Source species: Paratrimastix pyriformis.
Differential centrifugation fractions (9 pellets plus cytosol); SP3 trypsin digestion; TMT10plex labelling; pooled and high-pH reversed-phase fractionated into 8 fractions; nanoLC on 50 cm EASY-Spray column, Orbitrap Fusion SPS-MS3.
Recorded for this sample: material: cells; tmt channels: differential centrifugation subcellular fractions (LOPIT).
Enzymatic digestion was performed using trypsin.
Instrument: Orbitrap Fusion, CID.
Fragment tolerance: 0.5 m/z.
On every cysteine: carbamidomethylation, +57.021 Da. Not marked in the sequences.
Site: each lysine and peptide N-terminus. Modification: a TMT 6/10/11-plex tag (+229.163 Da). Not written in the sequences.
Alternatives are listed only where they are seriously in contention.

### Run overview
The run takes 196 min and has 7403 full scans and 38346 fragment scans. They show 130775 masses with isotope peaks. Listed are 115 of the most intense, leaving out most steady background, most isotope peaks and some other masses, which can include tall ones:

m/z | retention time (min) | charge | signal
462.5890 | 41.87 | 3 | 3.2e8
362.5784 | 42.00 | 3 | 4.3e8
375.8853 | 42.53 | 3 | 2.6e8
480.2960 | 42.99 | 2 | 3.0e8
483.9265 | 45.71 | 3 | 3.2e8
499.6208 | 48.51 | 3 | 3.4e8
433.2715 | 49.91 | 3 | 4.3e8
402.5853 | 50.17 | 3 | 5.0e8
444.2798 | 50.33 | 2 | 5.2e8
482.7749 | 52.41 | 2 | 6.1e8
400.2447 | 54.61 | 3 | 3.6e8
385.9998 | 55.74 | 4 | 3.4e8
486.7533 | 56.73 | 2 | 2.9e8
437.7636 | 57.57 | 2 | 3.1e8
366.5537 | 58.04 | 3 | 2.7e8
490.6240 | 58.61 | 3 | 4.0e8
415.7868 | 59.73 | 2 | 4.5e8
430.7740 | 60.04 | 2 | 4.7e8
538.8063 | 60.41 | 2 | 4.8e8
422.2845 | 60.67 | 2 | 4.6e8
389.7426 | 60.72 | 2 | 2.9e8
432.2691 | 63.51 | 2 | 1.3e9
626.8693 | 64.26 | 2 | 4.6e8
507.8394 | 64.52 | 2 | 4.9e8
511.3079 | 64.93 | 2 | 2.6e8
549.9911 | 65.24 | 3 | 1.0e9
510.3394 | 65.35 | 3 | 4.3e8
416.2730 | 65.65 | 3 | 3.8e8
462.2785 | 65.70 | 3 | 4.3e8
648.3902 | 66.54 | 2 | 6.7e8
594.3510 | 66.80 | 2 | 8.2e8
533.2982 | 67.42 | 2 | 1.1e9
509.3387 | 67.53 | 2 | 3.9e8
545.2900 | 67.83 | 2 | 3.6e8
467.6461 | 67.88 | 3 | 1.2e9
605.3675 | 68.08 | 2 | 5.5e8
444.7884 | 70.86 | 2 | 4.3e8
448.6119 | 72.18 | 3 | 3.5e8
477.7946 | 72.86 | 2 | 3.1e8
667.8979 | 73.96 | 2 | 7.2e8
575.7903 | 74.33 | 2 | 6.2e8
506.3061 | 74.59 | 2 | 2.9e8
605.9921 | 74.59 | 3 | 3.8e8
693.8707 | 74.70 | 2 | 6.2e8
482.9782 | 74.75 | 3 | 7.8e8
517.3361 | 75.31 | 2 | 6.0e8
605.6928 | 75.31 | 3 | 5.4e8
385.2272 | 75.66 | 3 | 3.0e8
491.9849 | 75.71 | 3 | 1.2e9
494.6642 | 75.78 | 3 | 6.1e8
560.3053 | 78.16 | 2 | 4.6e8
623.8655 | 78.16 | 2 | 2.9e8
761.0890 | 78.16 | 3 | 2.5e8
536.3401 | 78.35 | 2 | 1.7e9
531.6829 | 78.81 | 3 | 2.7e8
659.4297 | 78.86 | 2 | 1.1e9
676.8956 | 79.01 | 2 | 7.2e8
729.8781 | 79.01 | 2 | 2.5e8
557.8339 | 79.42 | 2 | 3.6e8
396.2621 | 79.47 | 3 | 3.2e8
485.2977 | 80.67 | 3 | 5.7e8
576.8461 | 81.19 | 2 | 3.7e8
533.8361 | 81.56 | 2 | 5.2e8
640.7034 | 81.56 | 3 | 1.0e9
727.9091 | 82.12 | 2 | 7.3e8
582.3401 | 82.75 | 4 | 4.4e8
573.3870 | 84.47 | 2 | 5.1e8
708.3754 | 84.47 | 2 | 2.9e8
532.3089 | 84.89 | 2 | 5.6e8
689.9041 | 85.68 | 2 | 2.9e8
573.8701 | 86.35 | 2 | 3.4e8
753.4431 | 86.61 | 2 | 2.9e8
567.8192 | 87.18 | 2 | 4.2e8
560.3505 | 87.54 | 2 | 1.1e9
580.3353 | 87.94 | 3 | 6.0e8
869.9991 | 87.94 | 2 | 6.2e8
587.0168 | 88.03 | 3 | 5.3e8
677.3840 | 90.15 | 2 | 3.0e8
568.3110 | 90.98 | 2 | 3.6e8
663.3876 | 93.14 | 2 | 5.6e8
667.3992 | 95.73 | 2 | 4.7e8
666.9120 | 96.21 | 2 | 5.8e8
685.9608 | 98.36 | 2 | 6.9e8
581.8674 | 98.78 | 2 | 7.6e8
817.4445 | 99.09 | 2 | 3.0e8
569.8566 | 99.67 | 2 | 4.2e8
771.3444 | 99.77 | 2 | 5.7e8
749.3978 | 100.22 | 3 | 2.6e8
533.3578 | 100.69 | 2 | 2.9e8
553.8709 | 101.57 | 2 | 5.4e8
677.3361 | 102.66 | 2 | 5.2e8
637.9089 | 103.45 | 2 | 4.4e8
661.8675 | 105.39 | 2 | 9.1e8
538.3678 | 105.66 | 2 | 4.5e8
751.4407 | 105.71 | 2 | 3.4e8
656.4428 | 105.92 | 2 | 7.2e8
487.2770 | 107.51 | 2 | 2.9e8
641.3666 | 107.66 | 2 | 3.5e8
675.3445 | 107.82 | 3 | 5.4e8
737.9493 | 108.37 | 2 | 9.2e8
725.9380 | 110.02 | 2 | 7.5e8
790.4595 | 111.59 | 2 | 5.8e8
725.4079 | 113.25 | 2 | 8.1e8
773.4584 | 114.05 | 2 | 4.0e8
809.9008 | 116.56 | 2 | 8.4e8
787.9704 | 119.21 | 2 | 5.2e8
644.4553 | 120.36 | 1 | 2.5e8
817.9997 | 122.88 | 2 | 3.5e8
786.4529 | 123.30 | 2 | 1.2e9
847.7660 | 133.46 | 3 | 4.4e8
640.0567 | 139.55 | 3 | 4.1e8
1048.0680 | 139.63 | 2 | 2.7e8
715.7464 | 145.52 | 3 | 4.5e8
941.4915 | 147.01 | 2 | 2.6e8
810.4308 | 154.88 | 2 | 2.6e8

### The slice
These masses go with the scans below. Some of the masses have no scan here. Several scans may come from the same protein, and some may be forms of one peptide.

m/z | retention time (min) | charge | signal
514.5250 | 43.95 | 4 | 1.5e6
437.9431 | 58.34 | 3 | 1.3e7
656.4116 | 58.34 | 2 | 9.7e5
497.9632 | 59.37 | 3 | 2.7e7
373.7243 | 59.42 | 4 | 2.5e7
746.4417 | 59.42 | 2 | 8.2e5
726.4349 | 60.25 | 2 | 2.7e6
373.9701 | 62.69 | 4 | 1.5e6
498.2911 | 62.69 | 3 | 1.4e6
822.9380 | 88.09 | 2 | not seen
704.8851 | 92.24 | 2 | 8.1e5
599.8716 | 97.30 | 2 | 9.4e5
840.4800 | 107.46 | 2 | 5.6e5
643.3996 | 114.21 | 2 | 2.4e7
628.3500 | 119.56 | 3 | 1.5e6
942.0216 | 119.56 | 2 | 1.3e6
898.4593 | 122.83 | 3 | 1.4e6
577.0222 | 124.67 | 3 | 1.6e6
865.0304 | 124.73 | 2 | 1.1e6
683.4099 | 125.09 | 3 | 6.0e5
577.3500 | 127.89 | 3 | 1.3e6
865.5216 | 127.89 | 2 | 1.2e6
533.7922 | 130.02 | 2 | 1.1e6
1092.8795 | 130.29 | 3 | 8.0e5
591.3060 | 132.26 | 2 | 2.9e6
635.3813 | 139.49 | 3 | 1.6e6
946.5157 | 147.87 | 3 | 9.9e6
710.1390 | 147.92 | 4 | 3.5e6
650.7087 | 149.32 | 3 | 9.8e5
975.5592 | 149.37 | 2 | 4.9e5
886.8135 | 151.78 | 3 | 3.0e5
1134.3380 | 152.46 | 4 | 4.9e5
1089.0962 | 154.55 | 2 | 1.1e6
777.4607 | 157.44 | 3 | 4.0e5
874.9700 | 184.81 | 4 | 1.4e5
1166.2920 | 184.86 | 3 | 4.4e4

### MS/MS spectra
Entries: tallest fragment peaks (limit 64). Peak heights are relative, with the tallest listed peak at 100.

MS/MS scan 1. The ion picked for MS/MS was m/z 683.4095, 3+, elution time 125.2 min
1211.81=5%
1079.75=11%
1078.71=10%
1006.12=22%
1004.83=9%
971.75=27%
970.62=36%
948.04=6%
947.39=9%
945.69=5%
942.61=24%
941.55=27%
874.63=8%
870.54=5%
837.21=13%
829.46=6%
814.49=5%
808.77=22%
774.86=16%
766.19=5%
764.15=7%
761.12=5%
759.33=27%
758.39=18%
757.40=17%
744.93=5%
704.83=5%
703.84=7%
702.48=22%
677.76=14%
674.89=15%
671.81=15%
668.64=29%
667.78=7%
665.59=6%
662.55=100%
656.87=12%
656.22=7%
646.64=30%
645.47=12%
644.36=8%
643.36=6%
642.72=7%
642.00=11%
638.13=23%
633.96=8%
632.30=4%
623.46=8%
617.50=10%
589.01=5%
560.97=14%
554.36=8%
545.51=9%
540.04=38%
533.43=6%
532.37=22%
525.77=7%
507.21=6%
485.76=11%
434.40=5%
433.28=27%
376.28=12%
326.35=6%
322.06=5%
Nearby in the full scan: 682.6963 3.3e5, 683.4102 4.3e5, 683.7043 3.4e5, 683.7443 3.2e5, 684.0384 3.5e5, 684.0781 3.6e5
Peak annotations: 376.28 y1 | 433.28 y2 | 532.37 y3 | 645.47 y4 | 970.62 y7 | 485.76 y7++ | 554.36 y8++ | 646.64 y10++ | 703.84 y11++ | 874.63 y14++ | 757.40 b5 | 870.54 b6 | 941.55 b7 | 1078.71 b8 | 540.04 b8++ | 702.48 b11++ | 759.33 b12++ | 808.77 b13++ | 837.21 b14++ | 638.13 b10++ or y10-NH3++ | 677.76 parent-H2O+++ | 434.40 y2 isotope | 533.43 y3 isotope | 971.75 y7 isotope
Possible peptides:
1) AILDDIAHPVEIVGK (0.99)

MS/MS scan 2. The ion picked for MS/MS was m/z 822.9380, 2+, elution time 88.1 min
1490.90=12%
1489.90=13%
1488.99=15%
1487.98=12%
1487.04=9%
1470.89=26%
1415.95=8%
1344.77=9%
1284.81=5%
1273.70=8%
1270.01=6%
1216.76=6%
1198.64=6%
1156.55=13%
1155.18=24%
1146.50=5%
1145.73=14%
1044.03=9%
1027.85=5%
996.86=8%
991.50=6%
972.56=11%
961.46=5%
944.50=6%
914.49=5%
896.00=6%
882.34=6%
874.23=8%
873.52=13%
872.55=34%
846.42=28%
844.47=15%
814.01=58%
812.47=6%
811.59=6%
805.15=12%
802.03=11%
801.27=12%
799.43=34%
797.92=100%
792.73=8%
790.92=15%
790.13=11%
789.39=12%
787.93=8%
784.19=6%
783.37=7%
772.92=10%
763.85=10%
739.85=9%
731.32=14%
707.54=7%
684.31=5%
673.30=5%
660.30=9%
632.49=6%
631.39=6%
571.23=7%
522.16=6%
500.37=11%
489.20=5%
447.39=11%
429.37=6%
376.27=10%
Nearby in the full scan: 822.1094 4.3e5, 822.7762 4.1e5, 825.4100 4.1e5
Peak annotations: 489.20 y4 | 673.30 y6 | 801.27 y7 | 914.49 y8 | 1145.73 y10 | 1273.70 y11 | 1344.77 y12 | 500.37 b3 | 660.30 b4 | 731.32 b5 | 844.47 b6 | 972.56 b7 | 1156.55 b9 | 1284.81 b10 | 1470.89 b12 | 783.37 y7-H2O | 944.50 a7 | 814.01 parent-H2O++
Possible peptides:
1) AAQCAIQALQADR (0.99)

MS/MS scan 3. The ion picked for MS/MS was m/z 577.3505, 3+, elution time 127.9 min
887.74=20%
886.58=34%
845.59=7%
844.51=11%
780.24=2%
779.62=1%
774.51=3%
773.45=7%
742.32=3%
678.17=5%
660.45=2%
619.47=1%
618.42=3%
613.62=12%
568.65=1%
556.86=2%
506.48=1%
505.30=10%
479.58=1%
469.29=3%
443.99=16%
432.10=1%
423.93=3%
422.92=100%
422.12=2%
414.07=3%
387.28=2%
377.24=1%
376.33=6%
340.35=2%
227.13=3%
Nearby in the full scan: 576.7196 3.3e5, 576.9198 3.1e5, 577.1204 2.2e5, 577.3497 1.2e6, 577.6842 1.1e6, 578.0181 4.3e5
Peak annotations: 376.33 y1 | 505.30 y2 | 618.42 y3 | 844.51 y5 | 422.92 y5++ | 660.45 b4 | 773.45 b5 | 387.28 b5++ | 886.58 b6 | 443.99 b6++ | 613.62 b9++ | 678.17 b10++ | 377.24 y1 isotope | 506.48 y2 isotope | 619.47 y3 isotope | 774.51 b5 isotope | 845.59 y5 isotope | 887.74 b6 isotope
Possible peptides:
1) ISTQ[Deamidated]LIPELEK (0.90)

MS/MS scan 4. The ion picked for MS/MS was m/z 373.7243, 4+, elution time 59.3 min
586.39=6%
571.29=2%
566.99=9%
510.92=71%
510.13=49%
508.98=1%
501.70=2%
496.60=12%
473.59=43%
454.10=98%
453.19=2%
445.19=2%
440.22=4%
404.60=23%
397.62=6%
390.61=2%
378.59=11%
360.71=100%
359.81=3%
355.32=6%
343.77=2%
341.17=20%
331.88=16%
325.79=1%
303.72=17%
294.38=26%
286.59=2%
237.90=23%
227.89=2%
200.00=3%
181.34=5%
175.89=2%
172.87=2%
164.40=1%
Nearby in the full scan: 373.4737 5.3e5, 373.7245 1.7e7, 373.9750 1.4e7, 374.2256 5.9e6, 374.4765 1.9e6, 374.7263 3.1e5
Peak annotations: 473.59 y4 | 586.39 y5 | 571.29 b3 | 404.60 b5++ | 454.10 b6++ | 510.13 b7++ | 566.99 b8++ | 378.59 b8+++
Possible peptides:
1) FGHHVVIIGQR (0.98)

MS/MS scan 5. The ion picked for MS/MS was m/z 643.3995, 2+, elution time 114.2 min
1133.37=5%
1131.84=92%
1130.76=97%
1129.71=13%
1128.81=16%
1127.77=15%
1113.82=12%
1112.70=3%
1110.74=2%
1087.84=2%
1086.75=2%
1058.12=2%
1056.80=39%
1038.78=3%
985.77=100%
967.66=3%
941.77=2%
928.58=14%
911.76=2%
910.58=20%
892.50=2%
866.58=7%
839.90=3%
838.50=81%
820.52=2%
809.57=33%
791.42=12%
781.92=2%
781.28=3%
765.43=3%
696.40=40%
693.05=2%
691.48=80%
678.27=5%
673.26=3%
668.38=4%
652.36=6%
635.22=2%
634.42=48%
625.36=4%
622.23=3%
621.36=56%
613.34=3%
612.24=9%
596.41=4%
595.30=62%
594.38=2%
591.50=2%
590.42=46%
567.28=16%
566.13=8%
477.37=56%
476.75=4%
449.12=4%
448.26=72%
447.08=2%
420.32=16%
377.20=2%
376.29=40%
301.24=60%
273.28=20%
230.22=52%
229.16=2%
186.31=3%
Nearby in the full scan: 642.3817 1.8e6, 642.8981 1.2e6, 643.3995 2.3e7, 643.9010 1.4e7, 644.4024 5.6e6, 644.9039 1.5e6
Peak annotations: 376.29 y1 | 477.37 y2 | 590.42 y3 | 691.48 y4 | 838.50 y5 | 985.77 y6 | 301.24 b1 | 448.26 b2 | 595.30 b3 | 696.40 b4 | 809.57 b5 | 910.58 b6 | 820.52 y5-H2O | 967.66 y6-H2O | 791.42 b5-H2O | 892.50 b6-H2O | 273.28 a1 | 420.32 a2 | 567.28 a3 | 668.38 a4 | 634.42 parent-H2O++ | 377.20 y1 isotope | 449.12 b2 isotope | 591.50 y3 isotope | 596.41 b3 isotope | 911.76 b6 isotope
Possible peptides:
1) AFFTLTK (0.99)

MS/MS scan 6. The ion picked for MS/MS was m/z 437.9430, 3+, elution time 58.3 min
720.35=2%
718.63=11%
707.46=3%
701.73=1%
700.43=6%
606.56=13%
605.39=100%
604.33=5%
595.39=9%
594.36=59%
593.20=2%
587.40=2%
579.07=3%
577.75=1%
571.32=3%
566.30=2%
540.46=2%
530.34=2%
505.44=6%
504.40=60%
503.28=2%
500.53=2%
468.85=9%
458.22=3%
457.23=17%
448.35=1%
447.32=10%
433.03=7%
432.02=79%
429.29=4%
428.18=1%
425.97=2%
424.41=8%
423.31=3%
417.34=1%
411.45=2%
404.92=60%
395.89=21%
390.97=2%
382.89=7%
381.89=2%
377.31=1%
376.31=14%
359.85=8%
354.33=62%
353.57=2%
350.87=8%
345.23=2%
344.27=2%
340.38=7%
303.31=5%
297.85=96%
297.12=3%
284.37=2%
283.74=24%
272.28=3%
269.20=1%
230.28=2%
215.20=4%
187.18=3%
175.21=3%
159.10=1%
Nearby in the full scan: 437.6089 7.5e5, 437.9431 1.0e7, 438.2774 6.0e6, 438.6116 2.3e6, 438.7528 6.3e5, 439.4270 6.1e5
Peak annotations: 376.31 y1 | 447.32 y2 | 504.40 y3 | 605.39 y4 | 303.31 y4++ | 718.63 y5 | 359.85 y5++ | 344.27 b1 | 457.23 b2 | 594.36 b3 | 297.85 b3++ | 707.46 b4 | 354.33 b4++ | 404.92 b5++ | 468.85 b7++ | 700.43 y5-H2O | 350.87 y5-H2O++ | 395.89 b5-H2O++ | 424.41 b6-H2O++ | 566.30 a3 | 432.02 parent-H2O+++ | 377.31 y1 isotope | 448.35 y2 isotope | 458.22 b2 isotope | 505.44 y3 isotope | 595.39 b3 isotope | 606.56 y4 isotope
Possible peptides:
1) NLHITGAK (0.99)

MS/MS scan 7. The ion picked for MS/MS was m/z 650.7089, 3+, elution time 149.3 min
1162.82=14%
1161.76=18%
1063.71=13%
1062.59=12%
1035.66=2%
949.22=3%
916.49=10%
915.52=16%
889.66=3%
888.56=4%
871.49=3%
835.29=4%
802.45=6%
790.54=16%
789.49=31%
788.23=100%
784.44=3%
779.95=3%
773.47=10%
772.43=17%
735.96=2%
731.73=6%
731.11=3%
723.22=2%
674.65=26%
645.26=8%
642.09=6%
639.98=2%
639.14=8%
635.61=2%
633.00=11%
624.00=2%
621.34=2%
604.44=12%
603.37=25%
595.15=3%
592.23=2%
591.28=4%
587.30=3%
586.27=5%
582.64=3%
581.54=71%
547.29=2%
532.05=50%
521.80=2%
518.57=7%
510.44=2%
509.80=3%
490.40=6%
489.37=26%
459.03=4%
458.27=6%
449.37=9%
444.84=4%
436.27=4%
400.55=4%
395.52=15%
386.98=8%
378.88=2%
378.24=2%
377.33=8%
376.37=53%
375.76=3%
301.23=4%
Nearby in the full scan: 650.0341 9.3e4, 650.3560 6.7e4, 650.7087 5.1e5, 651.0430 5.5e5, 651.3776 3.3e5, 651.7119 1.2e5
Peak annotations: 376.37 y1 | 489.37 y2 | 603.37 y3 | 789.49 y4 | 395.52 y4++ | 888.56 y5 | 444.84 y5++ | 1035.66 y6 | 518.57 y6++ | 802.45 b6 | 915.52 b7 | 458.27 b7++ | 1062.59 b8 | 532.05 b8++ | 1161.76 b9 | 581.54 b9++ | 674.65 b10++ | 788.23 b12++ | 772.43 y4-NH3 | 784.44 b6-H2O | 449.37 b7-H2O++ | 377.33 y1 isotope | 490.40 y2 isotope | 604.44 y3 isotope | 773.47 y4-NH3 isotope | 790.54 y4 isotope | 889.66 y5 isotope | 916.49 b7 isotope | 1162.82 b9 isotope
Possible peptides:
1) GLEDGTIFVWNLK (0.99)

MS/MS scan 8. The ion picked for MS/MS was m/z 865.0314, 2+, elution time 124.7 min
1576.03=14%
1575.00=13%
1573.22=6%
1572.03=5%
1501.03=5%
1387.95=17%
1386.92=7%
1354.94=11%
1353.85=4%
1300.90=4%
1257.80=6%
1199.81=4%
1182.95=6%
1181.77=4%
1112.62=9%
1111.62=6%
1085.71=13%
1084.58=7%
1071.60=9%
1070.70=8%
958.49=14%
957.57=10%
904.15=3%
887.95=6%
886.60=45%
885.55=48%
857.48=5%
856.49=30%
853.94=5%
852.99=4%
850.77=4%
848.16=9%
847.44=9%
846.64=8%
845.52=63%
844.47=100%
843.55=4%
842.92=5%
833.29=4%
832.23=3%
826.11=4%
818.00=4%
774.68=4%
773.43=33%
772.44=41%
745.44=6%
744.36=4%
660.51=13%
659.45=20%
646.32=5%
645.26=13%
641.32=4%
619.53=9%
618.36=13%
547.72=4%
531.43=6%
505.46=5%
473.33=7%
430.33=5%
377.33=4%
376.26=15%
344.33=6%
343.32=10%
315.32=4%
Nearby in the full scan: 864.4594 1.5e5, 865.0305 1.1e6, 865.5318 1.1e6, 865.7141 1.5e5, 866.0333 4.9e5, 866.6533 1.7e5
Compared with scan 3, this peptide measures about 0.98 Da lighter. The peaks in common include that scan's y1, y3 and y5.
Peak annotations: 376.26 y1 | 618.36 y3 | 844.47 y5 | 957.57 y6 | 1070.70 y7 | 1386.92 y10 | 343.32 b1 | 430.33 b2 | 531.43 b3 | 659.45 b4 | 772.44 b5 | 885.55 b6 | 1111.62 b8 | 1353.85 b10 | 1181.77 y8-NH3 | 641.32 b4-H2O | 315.32 a1 | 856.49 parent-H2O++ | 377.33 y1 isotope | 845.52 y5 isotope
Possible peptides:
1) ISTQLIPELEK (0.99)

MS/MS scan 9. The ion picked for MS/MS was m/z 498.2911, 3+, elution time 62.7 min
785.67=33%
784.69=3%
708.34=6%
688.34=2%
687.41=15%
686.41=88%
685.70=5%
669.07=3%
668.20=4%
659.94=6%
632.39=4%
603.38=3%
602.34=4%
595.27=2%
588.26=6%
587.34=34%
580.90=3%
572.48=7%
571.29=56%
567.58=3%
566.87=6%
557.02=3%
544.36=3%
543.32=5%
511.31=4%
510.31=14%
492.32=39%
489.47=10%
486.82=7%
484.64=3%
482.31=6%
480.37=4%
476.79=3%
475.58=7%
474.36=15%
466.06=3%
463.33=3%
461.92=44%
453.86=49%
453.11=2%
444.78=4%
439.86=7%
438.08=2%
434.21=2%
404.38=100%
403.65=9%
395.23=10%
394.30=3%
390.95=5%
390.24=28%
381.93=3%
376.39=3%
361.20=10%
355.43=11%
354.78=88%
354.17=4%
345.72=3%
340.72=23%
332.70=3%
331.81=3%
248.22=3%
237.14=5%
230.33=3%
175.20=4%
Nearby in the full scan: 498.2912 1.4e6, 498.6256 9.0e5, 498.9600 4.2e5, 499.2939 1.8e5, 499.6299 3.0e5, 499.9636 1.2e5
Relative to scan 4, the neutral mass is about 0.98 Da heavier. The peaks in common include that scan's b3, b5++, b6++, b7++ and b8++.
Peak annotations: 175.20 y1 | 361.20 y3 | 474.36 y4 | 587.34 y5 | 686.41 y6 | 785.67 y7 | 461.92 y8++ | 434.21 b2 | 571.29 b3 | 708.34 b4 | 354.78 b4++ | 404.38 b5++ | 453.86 b6++ | 510.31 b7++ | 340.72 b7+++ | 566.87 b8++ | 395.23 b5-H2O++ | 543.32 a3 | 492.32 parent-H2O+++ | 572.48 b3 isotope | 588.26 y5 isotope | 687.41 y6 isotope
Possible peptides:
1) FGHHVVIIGQ[Deamidated]R (0.98)

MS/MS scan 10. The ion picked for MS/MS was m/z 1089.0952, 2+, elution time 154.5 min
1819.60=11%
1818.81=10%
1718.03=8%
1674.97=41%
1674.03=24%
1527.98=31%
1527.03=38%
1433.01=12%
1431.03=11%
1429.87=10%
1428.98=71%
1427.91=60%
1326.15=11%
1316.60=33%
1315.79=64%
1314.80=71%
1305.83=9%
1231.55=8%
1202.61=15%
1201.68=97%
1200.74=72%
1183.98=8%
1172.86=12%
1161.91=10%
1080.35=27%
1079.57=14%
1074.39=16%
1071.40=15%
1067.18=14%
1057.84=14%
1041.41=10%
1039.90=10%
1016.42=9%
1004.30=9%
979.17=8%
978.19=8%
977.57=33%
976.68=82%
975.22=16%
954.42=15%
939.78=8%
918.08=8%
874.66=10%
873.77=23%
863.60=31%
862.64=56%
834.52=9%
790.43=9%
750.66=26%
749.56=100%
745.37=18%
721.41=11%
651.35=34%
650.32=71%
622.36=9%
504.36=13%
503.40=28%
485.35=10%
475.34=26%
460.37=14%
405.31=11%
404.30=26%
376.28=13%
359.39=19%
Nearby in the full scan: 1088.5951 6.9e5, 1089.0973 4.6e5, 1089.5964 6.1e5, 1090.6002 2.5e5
Peak annotations: 359.39 y3 | 460.37 y4 | 745.37 y6 | 1200.74 y10 | 1314.80 y11 | 1427.91 y12 | 1527.03 y13 | 1674.03 y14 | 404.30 b2 | 503.40 b3 | 650.32 b4 | 749.56 b5 | 862.64 b6 | 976.68 b7 | 1172.86 b9 | 485.35 b3-H2O | 376.28 a2 | 475.34 a3 | 1079.57 parent-H2O++ | 651.35 b4 isotope | 750.66 b5 isotope | 863.60 b6 isotope | 977.57 b7 isotope | 1315.79 y11 isotope | 1527.98 y13 isotope
Possible peptides:
1) SSVFVINPVMQWVTPSR isolated at M+1 (0.90)

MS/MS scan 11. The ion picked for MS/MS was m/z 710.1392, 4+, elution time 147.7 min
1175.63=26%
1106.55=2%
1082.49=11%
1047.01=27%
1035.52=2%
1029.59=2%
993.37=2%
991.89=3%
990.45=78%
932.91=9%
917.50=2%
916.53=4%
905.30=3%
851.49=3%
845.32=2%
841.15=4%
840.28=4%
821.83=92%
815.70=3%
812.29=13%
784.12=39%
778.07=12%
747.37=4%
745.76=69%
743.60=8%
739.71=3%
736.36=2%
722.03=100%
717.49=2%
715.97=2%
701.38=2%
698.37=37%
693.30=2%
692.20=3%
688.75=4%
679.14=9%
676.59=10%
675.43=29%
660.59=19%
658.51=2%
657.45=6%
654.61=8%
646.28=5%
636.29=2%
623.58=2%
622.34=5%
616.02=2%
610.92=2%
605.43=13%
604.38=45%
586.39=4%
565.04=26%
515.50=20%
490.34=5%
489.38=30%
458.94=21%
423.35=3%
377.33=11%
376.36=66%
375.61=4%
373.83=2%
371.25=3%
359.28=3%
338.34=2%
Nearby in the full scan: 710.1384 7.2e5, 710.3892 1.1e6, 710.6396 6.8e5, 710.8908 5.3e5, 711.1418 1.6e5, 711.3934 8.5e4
Peak annotations: 376.36 y1 | 489.38 y2 | 604.38 y3 | 675.43 y4 | 338.34 y4++ | 905.30 y15++ | 646.28 b4 | 845.32 b6 | 916.53 b7 | 458.94 b7++ | 1029.59 b8 | 515.50 b8++ | 679.14 b11++ | 743.60 b12++ | 812.29 b13++ | 932.91 b16++ | 990.45 b17++ | 1047.01 b18++ | 1082.49 b19++ | 586.39 y3-H2O | 657.45 y4-H2O | 377.33 y1 isotope | 490.34 y2 isotope | 605.43 y3 isotope | 658.51 y4-H2O isotope | 676.59 y4 isotope | 917.50 b7 isotope
Possible peptides:
1) ETSVAQALVDLEHGPSDLAADLK (0.99)

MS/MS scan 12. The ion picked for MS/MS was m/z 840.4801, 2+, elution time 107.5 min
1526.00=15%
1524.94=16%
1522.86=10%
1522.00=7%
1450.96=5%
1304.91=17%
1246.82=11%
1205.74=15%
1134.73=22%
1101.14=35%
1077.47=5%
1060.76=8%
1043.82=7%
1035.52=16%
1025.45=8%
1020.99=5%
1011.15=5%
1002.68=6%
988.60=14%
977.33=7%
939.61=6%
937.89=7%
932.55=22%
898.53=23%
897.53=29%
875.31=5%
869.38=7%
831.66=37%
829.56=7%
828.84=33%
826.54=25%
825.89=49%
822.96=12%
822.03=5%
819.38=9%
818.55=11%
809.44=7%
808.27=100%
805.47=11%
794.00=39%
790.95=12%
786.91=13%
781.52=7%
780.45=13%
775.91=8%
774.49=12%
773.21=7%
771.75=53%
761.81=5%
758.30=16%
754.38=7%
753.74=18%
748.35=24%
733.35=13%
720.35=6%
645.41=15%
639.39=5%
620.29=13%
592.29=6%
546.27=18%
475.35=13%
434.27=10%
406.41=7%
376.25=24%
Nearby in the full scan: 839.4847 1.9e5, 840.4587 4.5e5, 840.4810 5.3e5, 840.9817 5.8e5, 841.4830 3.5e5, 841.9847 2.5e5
Peak annotations: 376.25 y1 | 475.35 y2 | 546.27 y3 | 645.41 y4 | 774.49 y5 | 932.55 y7 | 1060.76 y8 | 1246.82 y9 | 434.27 b2 | 620.29 b3 | 748.35 b4 | 805.47 b5 | 1035.52 b7 | 1205.74 b9 | 592.29 a3 | 720.35 a4 | 831.66 parent-H2O++
Possible peptides:
1) GFWQGTEVAVK (0.99)

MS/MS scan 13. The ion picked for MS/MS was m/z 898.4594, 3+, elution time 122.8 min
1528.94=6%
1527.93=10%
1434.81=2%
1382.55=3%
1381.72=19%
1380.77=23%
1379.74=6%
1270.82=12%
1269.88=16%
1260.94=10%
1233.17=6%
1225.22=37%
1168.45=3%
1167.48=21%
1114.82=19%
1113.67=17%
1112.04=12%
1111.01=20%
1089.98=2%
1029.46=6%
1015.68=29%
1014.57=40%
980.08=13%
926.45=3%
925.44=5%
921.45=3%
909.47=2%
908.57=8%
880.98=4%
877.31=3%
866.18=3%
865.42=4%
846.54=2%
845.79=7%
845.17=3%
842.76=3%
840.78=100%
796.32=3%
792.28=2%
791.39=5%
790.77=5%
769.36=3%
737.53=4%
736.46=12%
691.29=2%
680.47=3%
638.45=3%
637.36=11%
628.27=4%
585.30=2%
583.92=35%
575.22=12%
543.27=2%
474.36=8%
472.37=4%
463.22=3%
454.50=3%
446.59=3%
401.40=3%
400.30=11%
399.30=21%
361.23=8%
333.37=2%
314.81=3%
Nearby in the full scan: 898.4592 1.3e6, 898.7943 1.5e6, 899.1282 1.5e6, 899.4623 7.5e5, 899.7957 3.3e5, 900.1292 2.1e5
Peak annotations: 472.37 y4 | 628.27 y5 | 314.81 y5++ | 925.44 y8 | 583.92 y10++ | 840.78 y15++ | 1111.01 y19++ | 1167.48 y20++ | 361.23 b1 | 474.36 b2 | 637.36 b3 | 736.46 b4 | 1014.57 b6 | 1113.67 b7 | 1527.93 b11 | 908.57 y8-NH3 | 638.45 b3 isotope | 737.53 b4 isotope | 909.47 y8-NH3 isotope | 926.45 y8 isotope | 1015.68 b6 isotope | 1528.94 b11 isotope
Possible peptides:
1) MIYVYDVPAMDQIPAERPEAR (0.99)

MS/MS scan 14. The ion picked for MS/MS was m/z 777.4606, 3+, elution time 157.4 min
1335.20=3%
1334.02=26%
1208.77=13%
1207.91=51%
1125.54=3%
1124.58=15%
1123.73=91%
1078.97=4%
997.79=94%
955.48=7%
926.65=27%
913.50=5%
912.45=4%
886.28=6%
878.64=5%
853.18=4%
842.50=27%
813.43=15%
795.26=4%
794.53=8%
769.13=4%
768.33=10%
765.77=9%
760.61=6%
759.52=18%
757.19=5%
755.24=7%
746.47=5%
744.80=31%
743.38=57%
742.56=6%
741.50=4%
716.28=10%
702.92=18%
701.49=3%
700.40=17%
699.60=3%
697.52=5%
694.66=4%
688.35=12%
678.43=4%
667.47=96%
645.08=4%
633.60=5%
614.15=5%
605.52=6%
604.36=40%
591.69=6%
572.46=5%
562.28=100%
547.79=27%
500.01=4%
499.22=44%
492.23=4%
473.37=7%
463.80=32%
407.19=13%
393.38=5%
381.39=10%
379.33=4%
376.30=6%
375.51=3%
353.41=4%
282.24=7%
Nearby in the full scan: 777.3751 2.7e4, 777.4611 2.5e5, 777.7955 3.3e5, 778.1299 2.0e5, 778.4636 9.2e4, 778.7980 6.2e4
Peak annotations: 743.38 y7 | 842.50 y8 | 955.48 y9 | 1123.73 y11 | 562.28 y11++ | 1334.02 y13 | 667.47 y13++ | 702.92 y14++ | 759.52 y15++ | 700.40 b4 | 813.43 b5 | 926.65 b6 | 997.79 b7 | 1207.91 b9 | 688.35 b11++ | 744.80 b12++ | 794.53 b13++ | 878.64 b15++ | 1078.97 b19++ | 701.49 b4 isotope | 1124.58 y11 isotope | 1208.77 b9 isotope | 1335.20 y13 isotope
Possible peptides:
1) EINNILAPIPALVPASAELR (0.90)

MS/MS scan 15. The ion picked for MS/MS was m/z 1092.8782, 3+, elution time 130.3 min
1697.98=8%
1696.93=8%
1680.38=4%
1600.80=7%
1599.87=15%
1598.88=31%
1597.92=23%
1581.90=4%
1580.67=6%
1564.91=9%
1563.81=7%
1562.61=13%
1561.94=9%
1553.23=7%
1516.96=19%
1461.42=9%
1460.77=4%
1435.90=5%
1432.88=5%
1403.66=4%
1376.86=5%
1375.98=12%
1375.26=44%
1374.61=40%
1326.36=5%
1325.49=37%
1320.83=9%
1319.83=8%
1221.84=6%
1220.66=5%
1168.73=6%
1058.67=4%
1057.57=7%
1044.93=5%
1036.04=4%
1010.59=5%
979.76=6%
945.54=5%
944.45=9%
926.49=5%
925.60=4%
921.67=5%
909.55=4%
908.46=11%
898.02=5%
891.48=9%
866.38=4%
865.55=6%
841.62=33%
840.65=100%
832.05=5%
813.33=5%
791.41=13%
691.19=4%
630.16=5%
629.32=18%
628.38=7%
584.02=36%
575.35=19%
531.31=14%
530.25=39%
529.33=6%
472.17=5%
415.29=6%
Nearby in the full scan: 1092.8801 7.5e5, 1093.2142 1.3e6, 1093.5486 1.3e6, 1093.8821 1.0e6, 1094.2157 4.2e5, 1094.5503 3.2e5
Compared with scan 13, the neutral mass is about 583.26 Da heavier. The peaks in common include scan 13's y4, y5, y8, y10++ and y15++. Moved by the same mass: that scan's b1 to 944.45 (b7 here), b2 to 1057.57 (b8 here), b3 to 1220.66 (b9 here), b6 to 1597.92 (b12 here), b7 to 1696.93 (b13 here).
Peak annotations: 472.17 y4 | 628.38 y5 | 925.60 y8 | 584.02 y10++ | 840.65 y15++ | 1374.61 y24++ | 415.29 b2 | 530.25 b3 | 629.32 b4 | 813.33 b6 | 944.45 b7 | 1057.57 b8 | 1220.66 b9 | 1597.92 b12 | 1696.93 b13 | 1325.49 b22++ | 908.46 y8-NH3 | 926.49 b7-H2O | 531.31 b3 isotope | 630.16 b4 isotope | 909.55 y8-NH3 isotope | 945.54 b7 isotope | 1058.67 b8 isotope | 1697.98 b13 isotope
Possible peptides:
1) QGDVPSMIYVYDVPAMDQIPAERPEAR (0.99)

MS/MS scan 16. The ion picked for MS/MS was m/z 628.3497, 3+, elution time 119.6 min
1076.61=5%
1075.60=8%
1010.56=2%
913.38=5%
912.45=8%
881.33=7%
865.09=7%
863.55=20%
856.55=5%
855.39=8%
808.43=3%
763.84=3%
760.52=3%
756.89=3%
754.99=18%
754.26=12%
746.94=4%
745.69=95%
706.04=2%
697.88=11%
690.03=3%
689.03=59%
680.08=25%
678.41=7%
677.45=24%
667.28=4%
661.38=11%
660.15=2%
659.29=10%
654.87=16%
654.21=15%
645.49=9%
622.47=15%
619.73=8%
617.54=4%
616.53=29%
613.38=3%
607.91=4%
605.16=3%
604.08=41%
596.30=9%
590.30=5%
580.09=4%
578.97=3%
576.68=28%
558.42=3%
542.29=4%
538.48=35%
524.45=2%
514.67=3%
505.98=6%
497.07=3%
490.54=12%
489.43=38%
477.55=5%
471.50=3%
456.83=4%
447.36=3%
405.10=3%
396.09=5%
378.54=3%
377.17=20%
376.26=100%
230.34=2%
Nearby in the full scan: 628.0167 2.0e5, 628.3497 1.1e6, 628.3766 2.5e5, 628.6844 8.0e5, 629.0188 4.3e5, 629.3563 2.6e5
Peak annotations: 376.26 y1 | 489.43 y2 | 677.45 y4 | 808.43 y5 | 659.29 b4 | 855.39 b6 | 912.45 b7 | 456.83 b7++ | 1075.60 b8 | 538.48 b8++ | 604.08 b9++ | 654.21 b10++ | 697.88 b11++ | 754.26 b12++ | 558.42 y3-H2O | 661.38 y10-H2O++ | 645.49 b10-H2O++ | 689.03 b11-H2O++ | 745.69 b12-H2O++ | 622.47 parent-H2O+++ | 377.17 y1 isotope | 490.54 y2 isotope | 660.15 b4 isotope | 678.41 y4 isotope | 856.55 b6 isotope | 913.38 b7 isotope | 1076.61 b8 isotope
Possible peptides:
1) TNVDPVGYMTSLK (0.99)

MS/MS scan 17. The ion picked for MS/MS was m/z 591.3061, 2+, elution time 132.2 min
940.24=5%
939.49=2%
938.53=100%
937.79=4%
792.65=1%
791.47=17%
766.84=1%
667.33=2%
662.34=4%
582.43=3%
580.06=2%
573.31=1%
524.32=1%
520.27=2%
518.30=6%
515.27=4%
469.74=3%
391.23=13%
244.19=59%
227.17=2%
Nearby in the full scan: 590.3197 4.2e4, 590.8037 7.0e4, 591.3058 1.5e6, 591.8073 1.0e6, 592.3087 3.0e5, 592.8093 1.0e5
Peak annotations: 244.19 y2 | 391.23 y3 | 520.27 y4 | 667.33 y5 | 515.27 b3 | 662.34 b4 | 791.47 b5 | 938.53 b6 | 227.17 y2-NH3 | 582.43 parent-H2O++ | 792.65 b5 isotope | 939.49 b6 isotope
Possible peptides:
1) DAVFEFPQ (0.99)

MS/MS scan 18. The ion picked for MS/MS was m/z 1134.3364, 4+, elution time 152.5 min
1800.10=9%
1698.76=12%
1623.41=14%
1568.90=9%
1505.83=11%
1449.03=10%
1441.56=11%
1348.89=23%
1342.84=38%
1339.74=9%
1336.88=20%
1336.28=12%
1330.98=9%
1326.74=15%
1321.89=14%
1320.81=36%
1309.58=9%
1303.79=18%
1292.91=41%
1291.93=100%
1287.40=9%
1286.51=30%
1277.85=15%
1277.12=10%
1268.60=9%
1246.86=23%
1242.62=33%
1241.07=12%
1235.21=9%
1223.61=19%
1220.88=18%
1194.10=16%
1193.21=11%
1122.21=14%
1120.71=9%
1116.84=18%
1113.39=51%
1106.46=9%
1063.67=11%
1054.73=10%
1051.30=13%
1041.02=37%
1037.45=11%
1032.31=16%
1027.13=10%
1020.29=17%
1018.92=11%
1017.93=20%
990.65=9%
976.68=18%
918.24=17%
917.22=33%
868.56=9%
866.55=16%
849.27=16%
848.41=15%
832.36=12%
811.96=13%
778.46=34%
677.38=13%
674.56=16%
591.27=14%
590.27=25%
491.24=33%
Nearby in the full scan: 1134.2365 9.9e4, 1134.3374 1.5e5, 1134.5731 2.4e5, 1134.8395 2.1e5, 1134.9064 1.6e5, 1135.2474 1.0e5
Peak annotations: 491.24 y2 | 590.27 y3 | 677.38 y4 | 778.46 y5 | 1037.45 y8 | 976.68 y18++ | 866.55 b6 | 1242.62 b21++ | 1291.93 b22++ | 1320.81 b23++ | 1698.76 b31++ | 1800.10 b33++ | 1505.83 y13-H2O | 848.41 b6-H2O or y23+++
Possible peptides:
1) SYDTGIPLN[Deamidated]TGDVLLDSEHILVGGGQEASQVTTSATSVDK (0.40)
2) SYDTGIPLNTGDVLLDSEHILVGGGQEASQVTTSATSVDK isolated at M+1 (0.35)
3) SYDTGIPLNTGDVLLDSEHILVGGGQEASQ[Deamidated]VTTSATSVDK (0.05)

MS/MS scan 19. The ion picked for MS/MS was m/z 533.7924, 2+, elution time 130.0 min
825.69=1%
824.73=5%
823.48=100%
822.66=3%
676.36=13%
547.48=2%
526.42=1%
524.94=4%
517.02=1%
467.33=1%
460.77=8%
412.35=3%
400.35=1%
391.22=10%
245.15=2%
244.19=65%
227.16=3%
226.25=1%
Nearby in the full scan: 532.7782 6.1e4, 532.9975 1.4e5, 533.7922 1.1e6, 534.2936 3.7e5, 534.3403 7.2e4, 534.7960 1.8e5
Against scan 17, the neutral mass is about 115.03 Da lighter. The peaks in common include scan 17's y2 and y3. Shifted by that mass: that scan's b3 to 400.35 (b2 here), b5 to 676.36 (b4 here), b6 to 823.48 (b5 here).
Peak annotations: 244.19 y2 | 391.22 y3 | 400.35 b2 | 676.36 b4 | 823.48 b5 | 227.16 y2-NH3 | 524.94 parent-H2O++
Possible peptides:
1) AVFEFPQ (0.98)

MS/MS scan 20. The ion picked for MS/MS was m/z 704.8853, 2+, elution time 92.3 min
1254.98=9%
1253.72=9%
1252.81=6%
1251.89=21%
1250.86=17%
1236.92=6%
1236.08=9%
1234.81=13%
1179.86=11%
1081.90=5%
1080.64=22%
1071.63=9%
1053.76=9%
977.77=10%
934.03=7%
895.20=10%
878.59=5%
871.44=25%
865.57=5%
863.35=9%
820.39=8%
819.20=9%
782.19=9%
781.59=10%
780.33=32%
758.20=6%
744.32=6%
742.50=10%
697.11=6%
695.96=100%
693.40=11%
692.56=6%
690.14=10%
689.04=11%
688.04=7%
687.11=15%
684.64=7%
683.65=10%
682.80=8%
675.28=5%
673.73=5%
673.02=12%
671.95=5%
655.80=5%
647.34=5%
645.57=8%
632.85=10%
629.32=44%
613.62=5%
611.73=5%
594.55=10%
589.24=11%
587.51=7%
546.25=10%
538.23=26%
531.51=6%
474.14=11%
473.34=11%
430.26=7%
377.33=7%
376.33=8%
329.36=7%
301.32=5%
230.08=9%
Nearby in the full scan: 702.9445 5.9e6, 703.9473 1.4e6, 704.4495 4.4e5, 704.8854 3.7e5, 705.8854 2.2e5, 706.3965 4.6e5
Peak annotations: 538.23 y4 | 780.33 y6 | 895.20 y7 | 1080.64 y9 | 329.36 b1 | 629.32 b4 | 742.50 b5 | 871.44 b6 | 1071.63 b8 | 1234.81 b9 | 301.32 a1 | 695.96 parent-H2O++
Possible peptides:
1) VGQDIESIYR (0.99)

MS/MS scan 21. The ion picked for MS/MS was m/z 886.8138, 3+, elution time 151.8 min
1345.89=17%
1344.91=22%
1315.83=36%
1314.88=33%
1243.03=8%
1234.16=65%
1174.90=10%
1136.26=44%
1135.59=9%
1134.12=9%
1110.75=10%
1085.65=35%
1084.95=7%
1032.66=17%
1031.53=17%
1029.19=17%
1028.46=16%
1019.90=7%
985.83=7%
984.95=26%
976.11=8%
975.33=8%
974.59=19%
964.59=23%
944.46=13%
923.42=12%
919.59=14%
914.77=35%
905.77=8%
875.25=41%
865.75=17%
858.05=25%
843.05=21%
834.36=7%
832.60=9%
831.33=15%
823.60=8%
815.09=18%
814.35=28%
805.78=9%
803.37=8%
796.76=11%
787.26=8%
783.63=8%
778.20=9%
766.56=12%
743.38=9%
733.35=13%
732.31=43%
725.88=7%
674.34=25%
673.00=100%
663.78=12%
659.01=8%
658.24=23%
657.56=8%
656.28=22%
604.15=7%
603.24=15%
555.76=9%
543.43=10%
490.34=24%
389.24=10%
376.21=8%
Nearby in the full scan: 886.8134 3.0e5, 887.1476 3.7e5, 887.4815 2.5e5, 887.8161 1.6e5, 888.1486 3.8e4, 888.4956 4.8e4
Peak annotations: 389.24 y3 | 490.34 y4 | 603.24 y5 | 732.31 y6 | 831.33 y7 | 944.46 y8 | 1314.88 y12 | 658.24 y12++ | 843.05 y16++ | 923.42 y17++ | 543.43 b3 | 656.28 b4 | 743.38 b5 | 974.59 b7 | 1031.53 b8 | 673.00 b11++ | 858.05 b15++ | 914.77 b16++ | 1028.46 b18++ | 1084.95 b19++ | 1135.59 b20++ | 1243.03 b22++ | 604.15 y5 isotope | 733.35 y6 isotope
Possible peptides:
1) TIVISACGPDTPSDALVEITTLR (0.99)

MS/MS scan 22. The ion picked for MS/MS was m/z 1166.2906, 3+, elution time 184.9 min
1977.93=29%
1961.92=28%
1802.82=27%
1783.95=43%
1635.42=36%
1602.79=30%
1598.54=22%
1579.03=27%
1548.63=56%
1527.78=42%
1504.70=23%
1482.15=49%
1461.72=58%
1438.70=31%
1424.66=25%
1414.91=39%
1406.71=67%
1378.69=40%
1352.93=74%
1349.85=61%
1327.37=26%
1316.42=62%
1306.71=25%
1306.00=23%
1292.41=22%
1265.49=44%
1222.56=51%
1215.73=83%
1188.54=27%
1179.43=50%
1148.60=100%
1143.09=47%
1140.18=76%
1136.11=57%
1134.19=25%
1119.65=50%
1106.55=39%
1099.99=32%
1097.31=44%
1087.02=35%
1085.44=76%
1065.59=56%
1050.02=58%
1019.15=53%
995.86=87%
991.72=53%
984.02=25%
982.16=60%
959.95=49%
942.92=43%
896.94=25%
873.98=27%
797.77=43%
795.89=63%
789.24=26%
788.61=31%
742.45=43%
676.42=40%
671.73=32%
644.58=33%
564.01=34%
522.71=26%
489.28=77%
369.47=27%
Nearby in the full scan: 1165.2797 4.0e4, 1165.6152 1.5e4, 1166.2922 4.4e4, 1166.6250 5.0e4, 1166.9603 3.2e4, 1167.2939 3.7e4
Peak annotations: 489.28 y2 | 1215.73 y10 | 1352.93 y11 | 1378.69 y24++ | 742.45 b6 | 1119.65 b9 | 1306.00 b11 | 1188.54 b10-H2O | 942.92 y25+++ or b17-H2O++ | 1504.70 b13 or b28++
Possible peptides:
1) GVVADAFETSVAQALVDLEHGPSDLAADLK (0.90)

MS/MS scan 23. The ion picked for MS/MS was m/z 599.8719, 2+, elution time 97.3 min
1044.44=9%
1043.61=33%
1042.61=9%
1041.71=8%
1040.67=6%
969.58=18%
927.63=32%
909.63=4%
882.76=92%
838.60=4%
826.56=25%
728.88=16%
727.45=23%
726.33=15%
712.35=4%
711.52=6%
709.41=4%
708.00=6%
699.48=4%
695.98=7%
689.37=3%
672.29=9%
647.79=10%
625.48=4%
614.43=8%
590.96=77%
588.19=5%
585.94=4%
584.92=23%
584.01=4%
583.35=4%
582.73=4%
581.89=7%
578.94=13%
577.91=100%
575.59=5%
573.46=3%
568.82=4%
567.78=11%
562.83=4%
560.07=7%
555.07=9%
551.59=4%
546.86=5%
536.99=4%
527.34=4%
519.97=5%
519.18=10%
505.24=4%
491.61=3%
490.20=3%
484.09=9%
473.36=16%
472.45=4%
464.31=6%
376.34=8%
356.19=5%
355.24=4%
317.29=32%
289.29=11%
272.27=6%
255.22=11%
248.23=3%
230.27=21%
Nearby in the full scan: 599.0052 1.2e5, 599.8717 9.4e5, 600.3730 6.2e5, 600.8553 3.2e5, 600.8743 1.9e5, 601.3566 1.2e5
Peak annotations: 272.27 y2 | 472.45 y4 | 882.76 y8 | 317.29 b1 | 527.34 b3 | 614.43 b4 | 727.45 b5 | 826.56 b6 | 927.63 b7 | 255.22 y2-NH3 | 355.24 y3-H2O | 356.19 y3-NH3 | 709.41 b5-H2O | 909.63 b7-H2O | 289.29 a1 | 699.48 a5 | 590.96 parent-H2O++
Possible peptides:
1) SPLSLVTPR (0.85)

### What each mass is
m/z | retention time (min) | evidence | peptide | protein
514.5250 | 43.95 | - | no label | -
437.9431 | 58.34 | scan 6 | NLHITGAK | 40S ribosomal protein S7 (A0ABQ8UJ93)
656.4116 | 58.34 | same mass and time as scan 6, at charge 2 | NLHITGAK | 40S ribosomal protein S7 (A0ABQ8UJ93)
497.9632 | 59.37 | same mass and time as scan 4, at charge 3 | FGHHVVIIGQR | 40S ribosomal protein S7 (A0ABQ8UJ93)
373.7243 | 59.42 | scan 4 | FGHHVVIIGQR | 40S ribosomal protein S7 (A0ABQ8UJ93)
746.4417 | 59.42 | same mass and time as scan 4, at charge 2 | FGHHVVIIGQR | 40S ribosomal protein S7 (A0ABQ8UJ93)
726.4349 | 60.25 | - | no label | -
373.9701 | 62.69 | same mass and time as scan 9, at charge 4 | FGHHVVIIGQ[Deamidated]R | 40S ribosomal protein S7 (A0ABQ8UJ93)
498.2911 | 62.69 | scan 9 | FGHHVVIIGQ[Deamidated]R | 40S ribosomal protein S7 (A0ABQ8UJ93)
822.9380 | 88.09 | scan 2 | AAQCAIQALQADR | UvrD-like helicase ATP-binding domain-containing protein (A0ABQ8UM44)
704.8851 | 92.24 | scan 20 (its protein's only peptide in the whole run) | VGQDIESIYR | Meckel syndrome type 1 protein (A0ABQ8USQ8) (rests on one peptide)
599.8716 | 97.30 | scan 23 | SPLSLVTPR | -
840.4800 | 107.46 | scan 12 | GFWQGTEVAVK | Uncharacterized protein (A0ABQ8UUL2)
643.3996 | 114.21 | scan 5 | AFFTLTK | Serine-threonine kinase receptor-associated protein (A0ABQ8UG32)
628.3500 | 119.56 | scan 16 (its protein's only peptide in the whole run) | TNVDPVGYMTSLK | Pre-mRNA-processing factor 6 (A0ABQ8U8E7) (rests on one peptide)
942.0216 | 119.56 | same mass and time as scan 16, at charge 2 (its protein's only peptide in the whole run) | TNVDPVGYMTSLK | Pre-mRNA-processing factor 6 (A0ABQ8U8E7) (rests on one peptide)
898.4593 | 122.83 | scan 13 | MIYVYDVPAMDQIPAERPEAR | Serine-threonine kinase receptor-associated protein (A0ABQ8UG32)
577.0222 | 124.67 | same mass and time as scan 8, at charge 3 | ISTQLIPELEK | 40S ribosomal protein S7 (A0ABQ8UJ93)
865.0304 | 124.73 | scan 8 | ISTQLIPELEK | 40S ribosomal protein S7 (A0ABQ8UJ93)
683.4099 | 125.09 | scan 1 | AILDDIAHPVEIVGK | 40S ribosomal protein S7 (A0ABQ8UJ93)
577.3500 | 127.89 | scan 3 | ISTQ[Deamidated]LIPELEK | 40S ribosomal protein S7 (A0ABQ8UJ93)
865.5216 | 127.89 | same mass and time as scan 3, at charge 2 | ISTQ[Deamidated]LIPELEK | 40S ribosomal protein S7 (A0ABQ8UJ93)
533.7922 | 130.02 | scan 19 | AVFEFPQ | 40S ribosomal protein S7 (A0ABQ8UJ93)
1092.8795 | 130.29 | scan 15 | QGDVPSMIYVYDVPAMDQIPAERPEAR | Serine-threonine kinase receptor-associated protein (A0ABQ8UG32)
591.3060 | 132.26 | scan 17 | DAVFEFPQ | 40S ribosomal protein S7 (A0ABQ8UJ93)
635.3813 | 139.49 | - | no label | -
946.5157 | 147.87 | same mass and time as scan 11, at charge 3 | ETSVAQALVDLEHGPSDLAADLK | 40S ribosomal protein S7 (A0ABQ8UJ93)
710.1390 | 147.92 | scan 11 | ETSVAQALVDLEHGPSDLAADLK | 40S ribosomal protein S7 (A0ABQ8UJ93)
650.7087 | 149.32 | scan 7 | GLEDGTIFVWNLK | Serine-threonine kinase receptor-associated protein (A0ABQ8UG32)
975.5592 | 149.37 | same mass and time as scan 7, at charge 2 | GLEDGTIFVWNLK | Serine-threonine kinase receptor-associated protein (A0ABQ8UG32)
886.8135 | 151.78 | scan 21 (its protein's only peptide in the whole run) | TIVISACGPDTPSDALVEITTLR | non-specific serine/threonine protein kinase (A0ABQ8UJK8) (rests on one peptide)
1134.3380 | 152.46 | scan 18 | SYDTGIPLN[Deamidated]TGDVLLDSEHILVGGGQEASQVTTSATSVDK (only a guess) | Serine-threonine kinase receptor-associated protein (A0ABQ8UG32), if the peptide is right
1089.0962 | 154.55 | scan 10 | SSVFVINPVMQWVTPSR isolated at M+1 | Oxidoreductase (A0ABQ8URJ6)
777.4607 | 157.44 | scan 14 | EINNILAPIPALVPASAELR | UvrD-like helicase ATP-binding domain-containing protein (A0ABQ8UM44)
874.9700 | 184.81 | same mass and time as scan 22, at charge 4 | GVVADAFETSVAQALVDLEHGPSDLAADLK | 40S ribosomal protein S7 (A0ABQ8UJ93)
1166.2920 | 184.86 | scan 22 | GVVADAFETSVAQALVDLEHGPSDLAADLK | 40S ribosomal protein S7 (A0ABQ8UJ93)

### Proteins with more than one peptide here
- Scans 1, 3, 4, 6, 8, 9, 11, 17, 19 and 22: 8 peptides of 40S ribosomal protein S7 (PAPYR_4824, A0ABQ8UJ93). These scans cover residues 13-50, 76-86, 88-98, 126-140 and 182-189 of its 189 residues.
- Scans 2 and 14: 2 peptides of UvrD-like helicase ATP-binding domain-containing protein (PAPYR_3651, A0ABQ8UM44). These scans cover residues 177-196 and 1484-1496 of its 2798 residues.
- Scans 5, 7, 13 and 15: 4 peptides of Serine-threonine kinase receptor-associated protein (PAPYR_8523, A0ABQ8UG32). These scans cover residues 137-163, 189-201 and 307-313 of its 360 residues. Scan 18 may belong here too.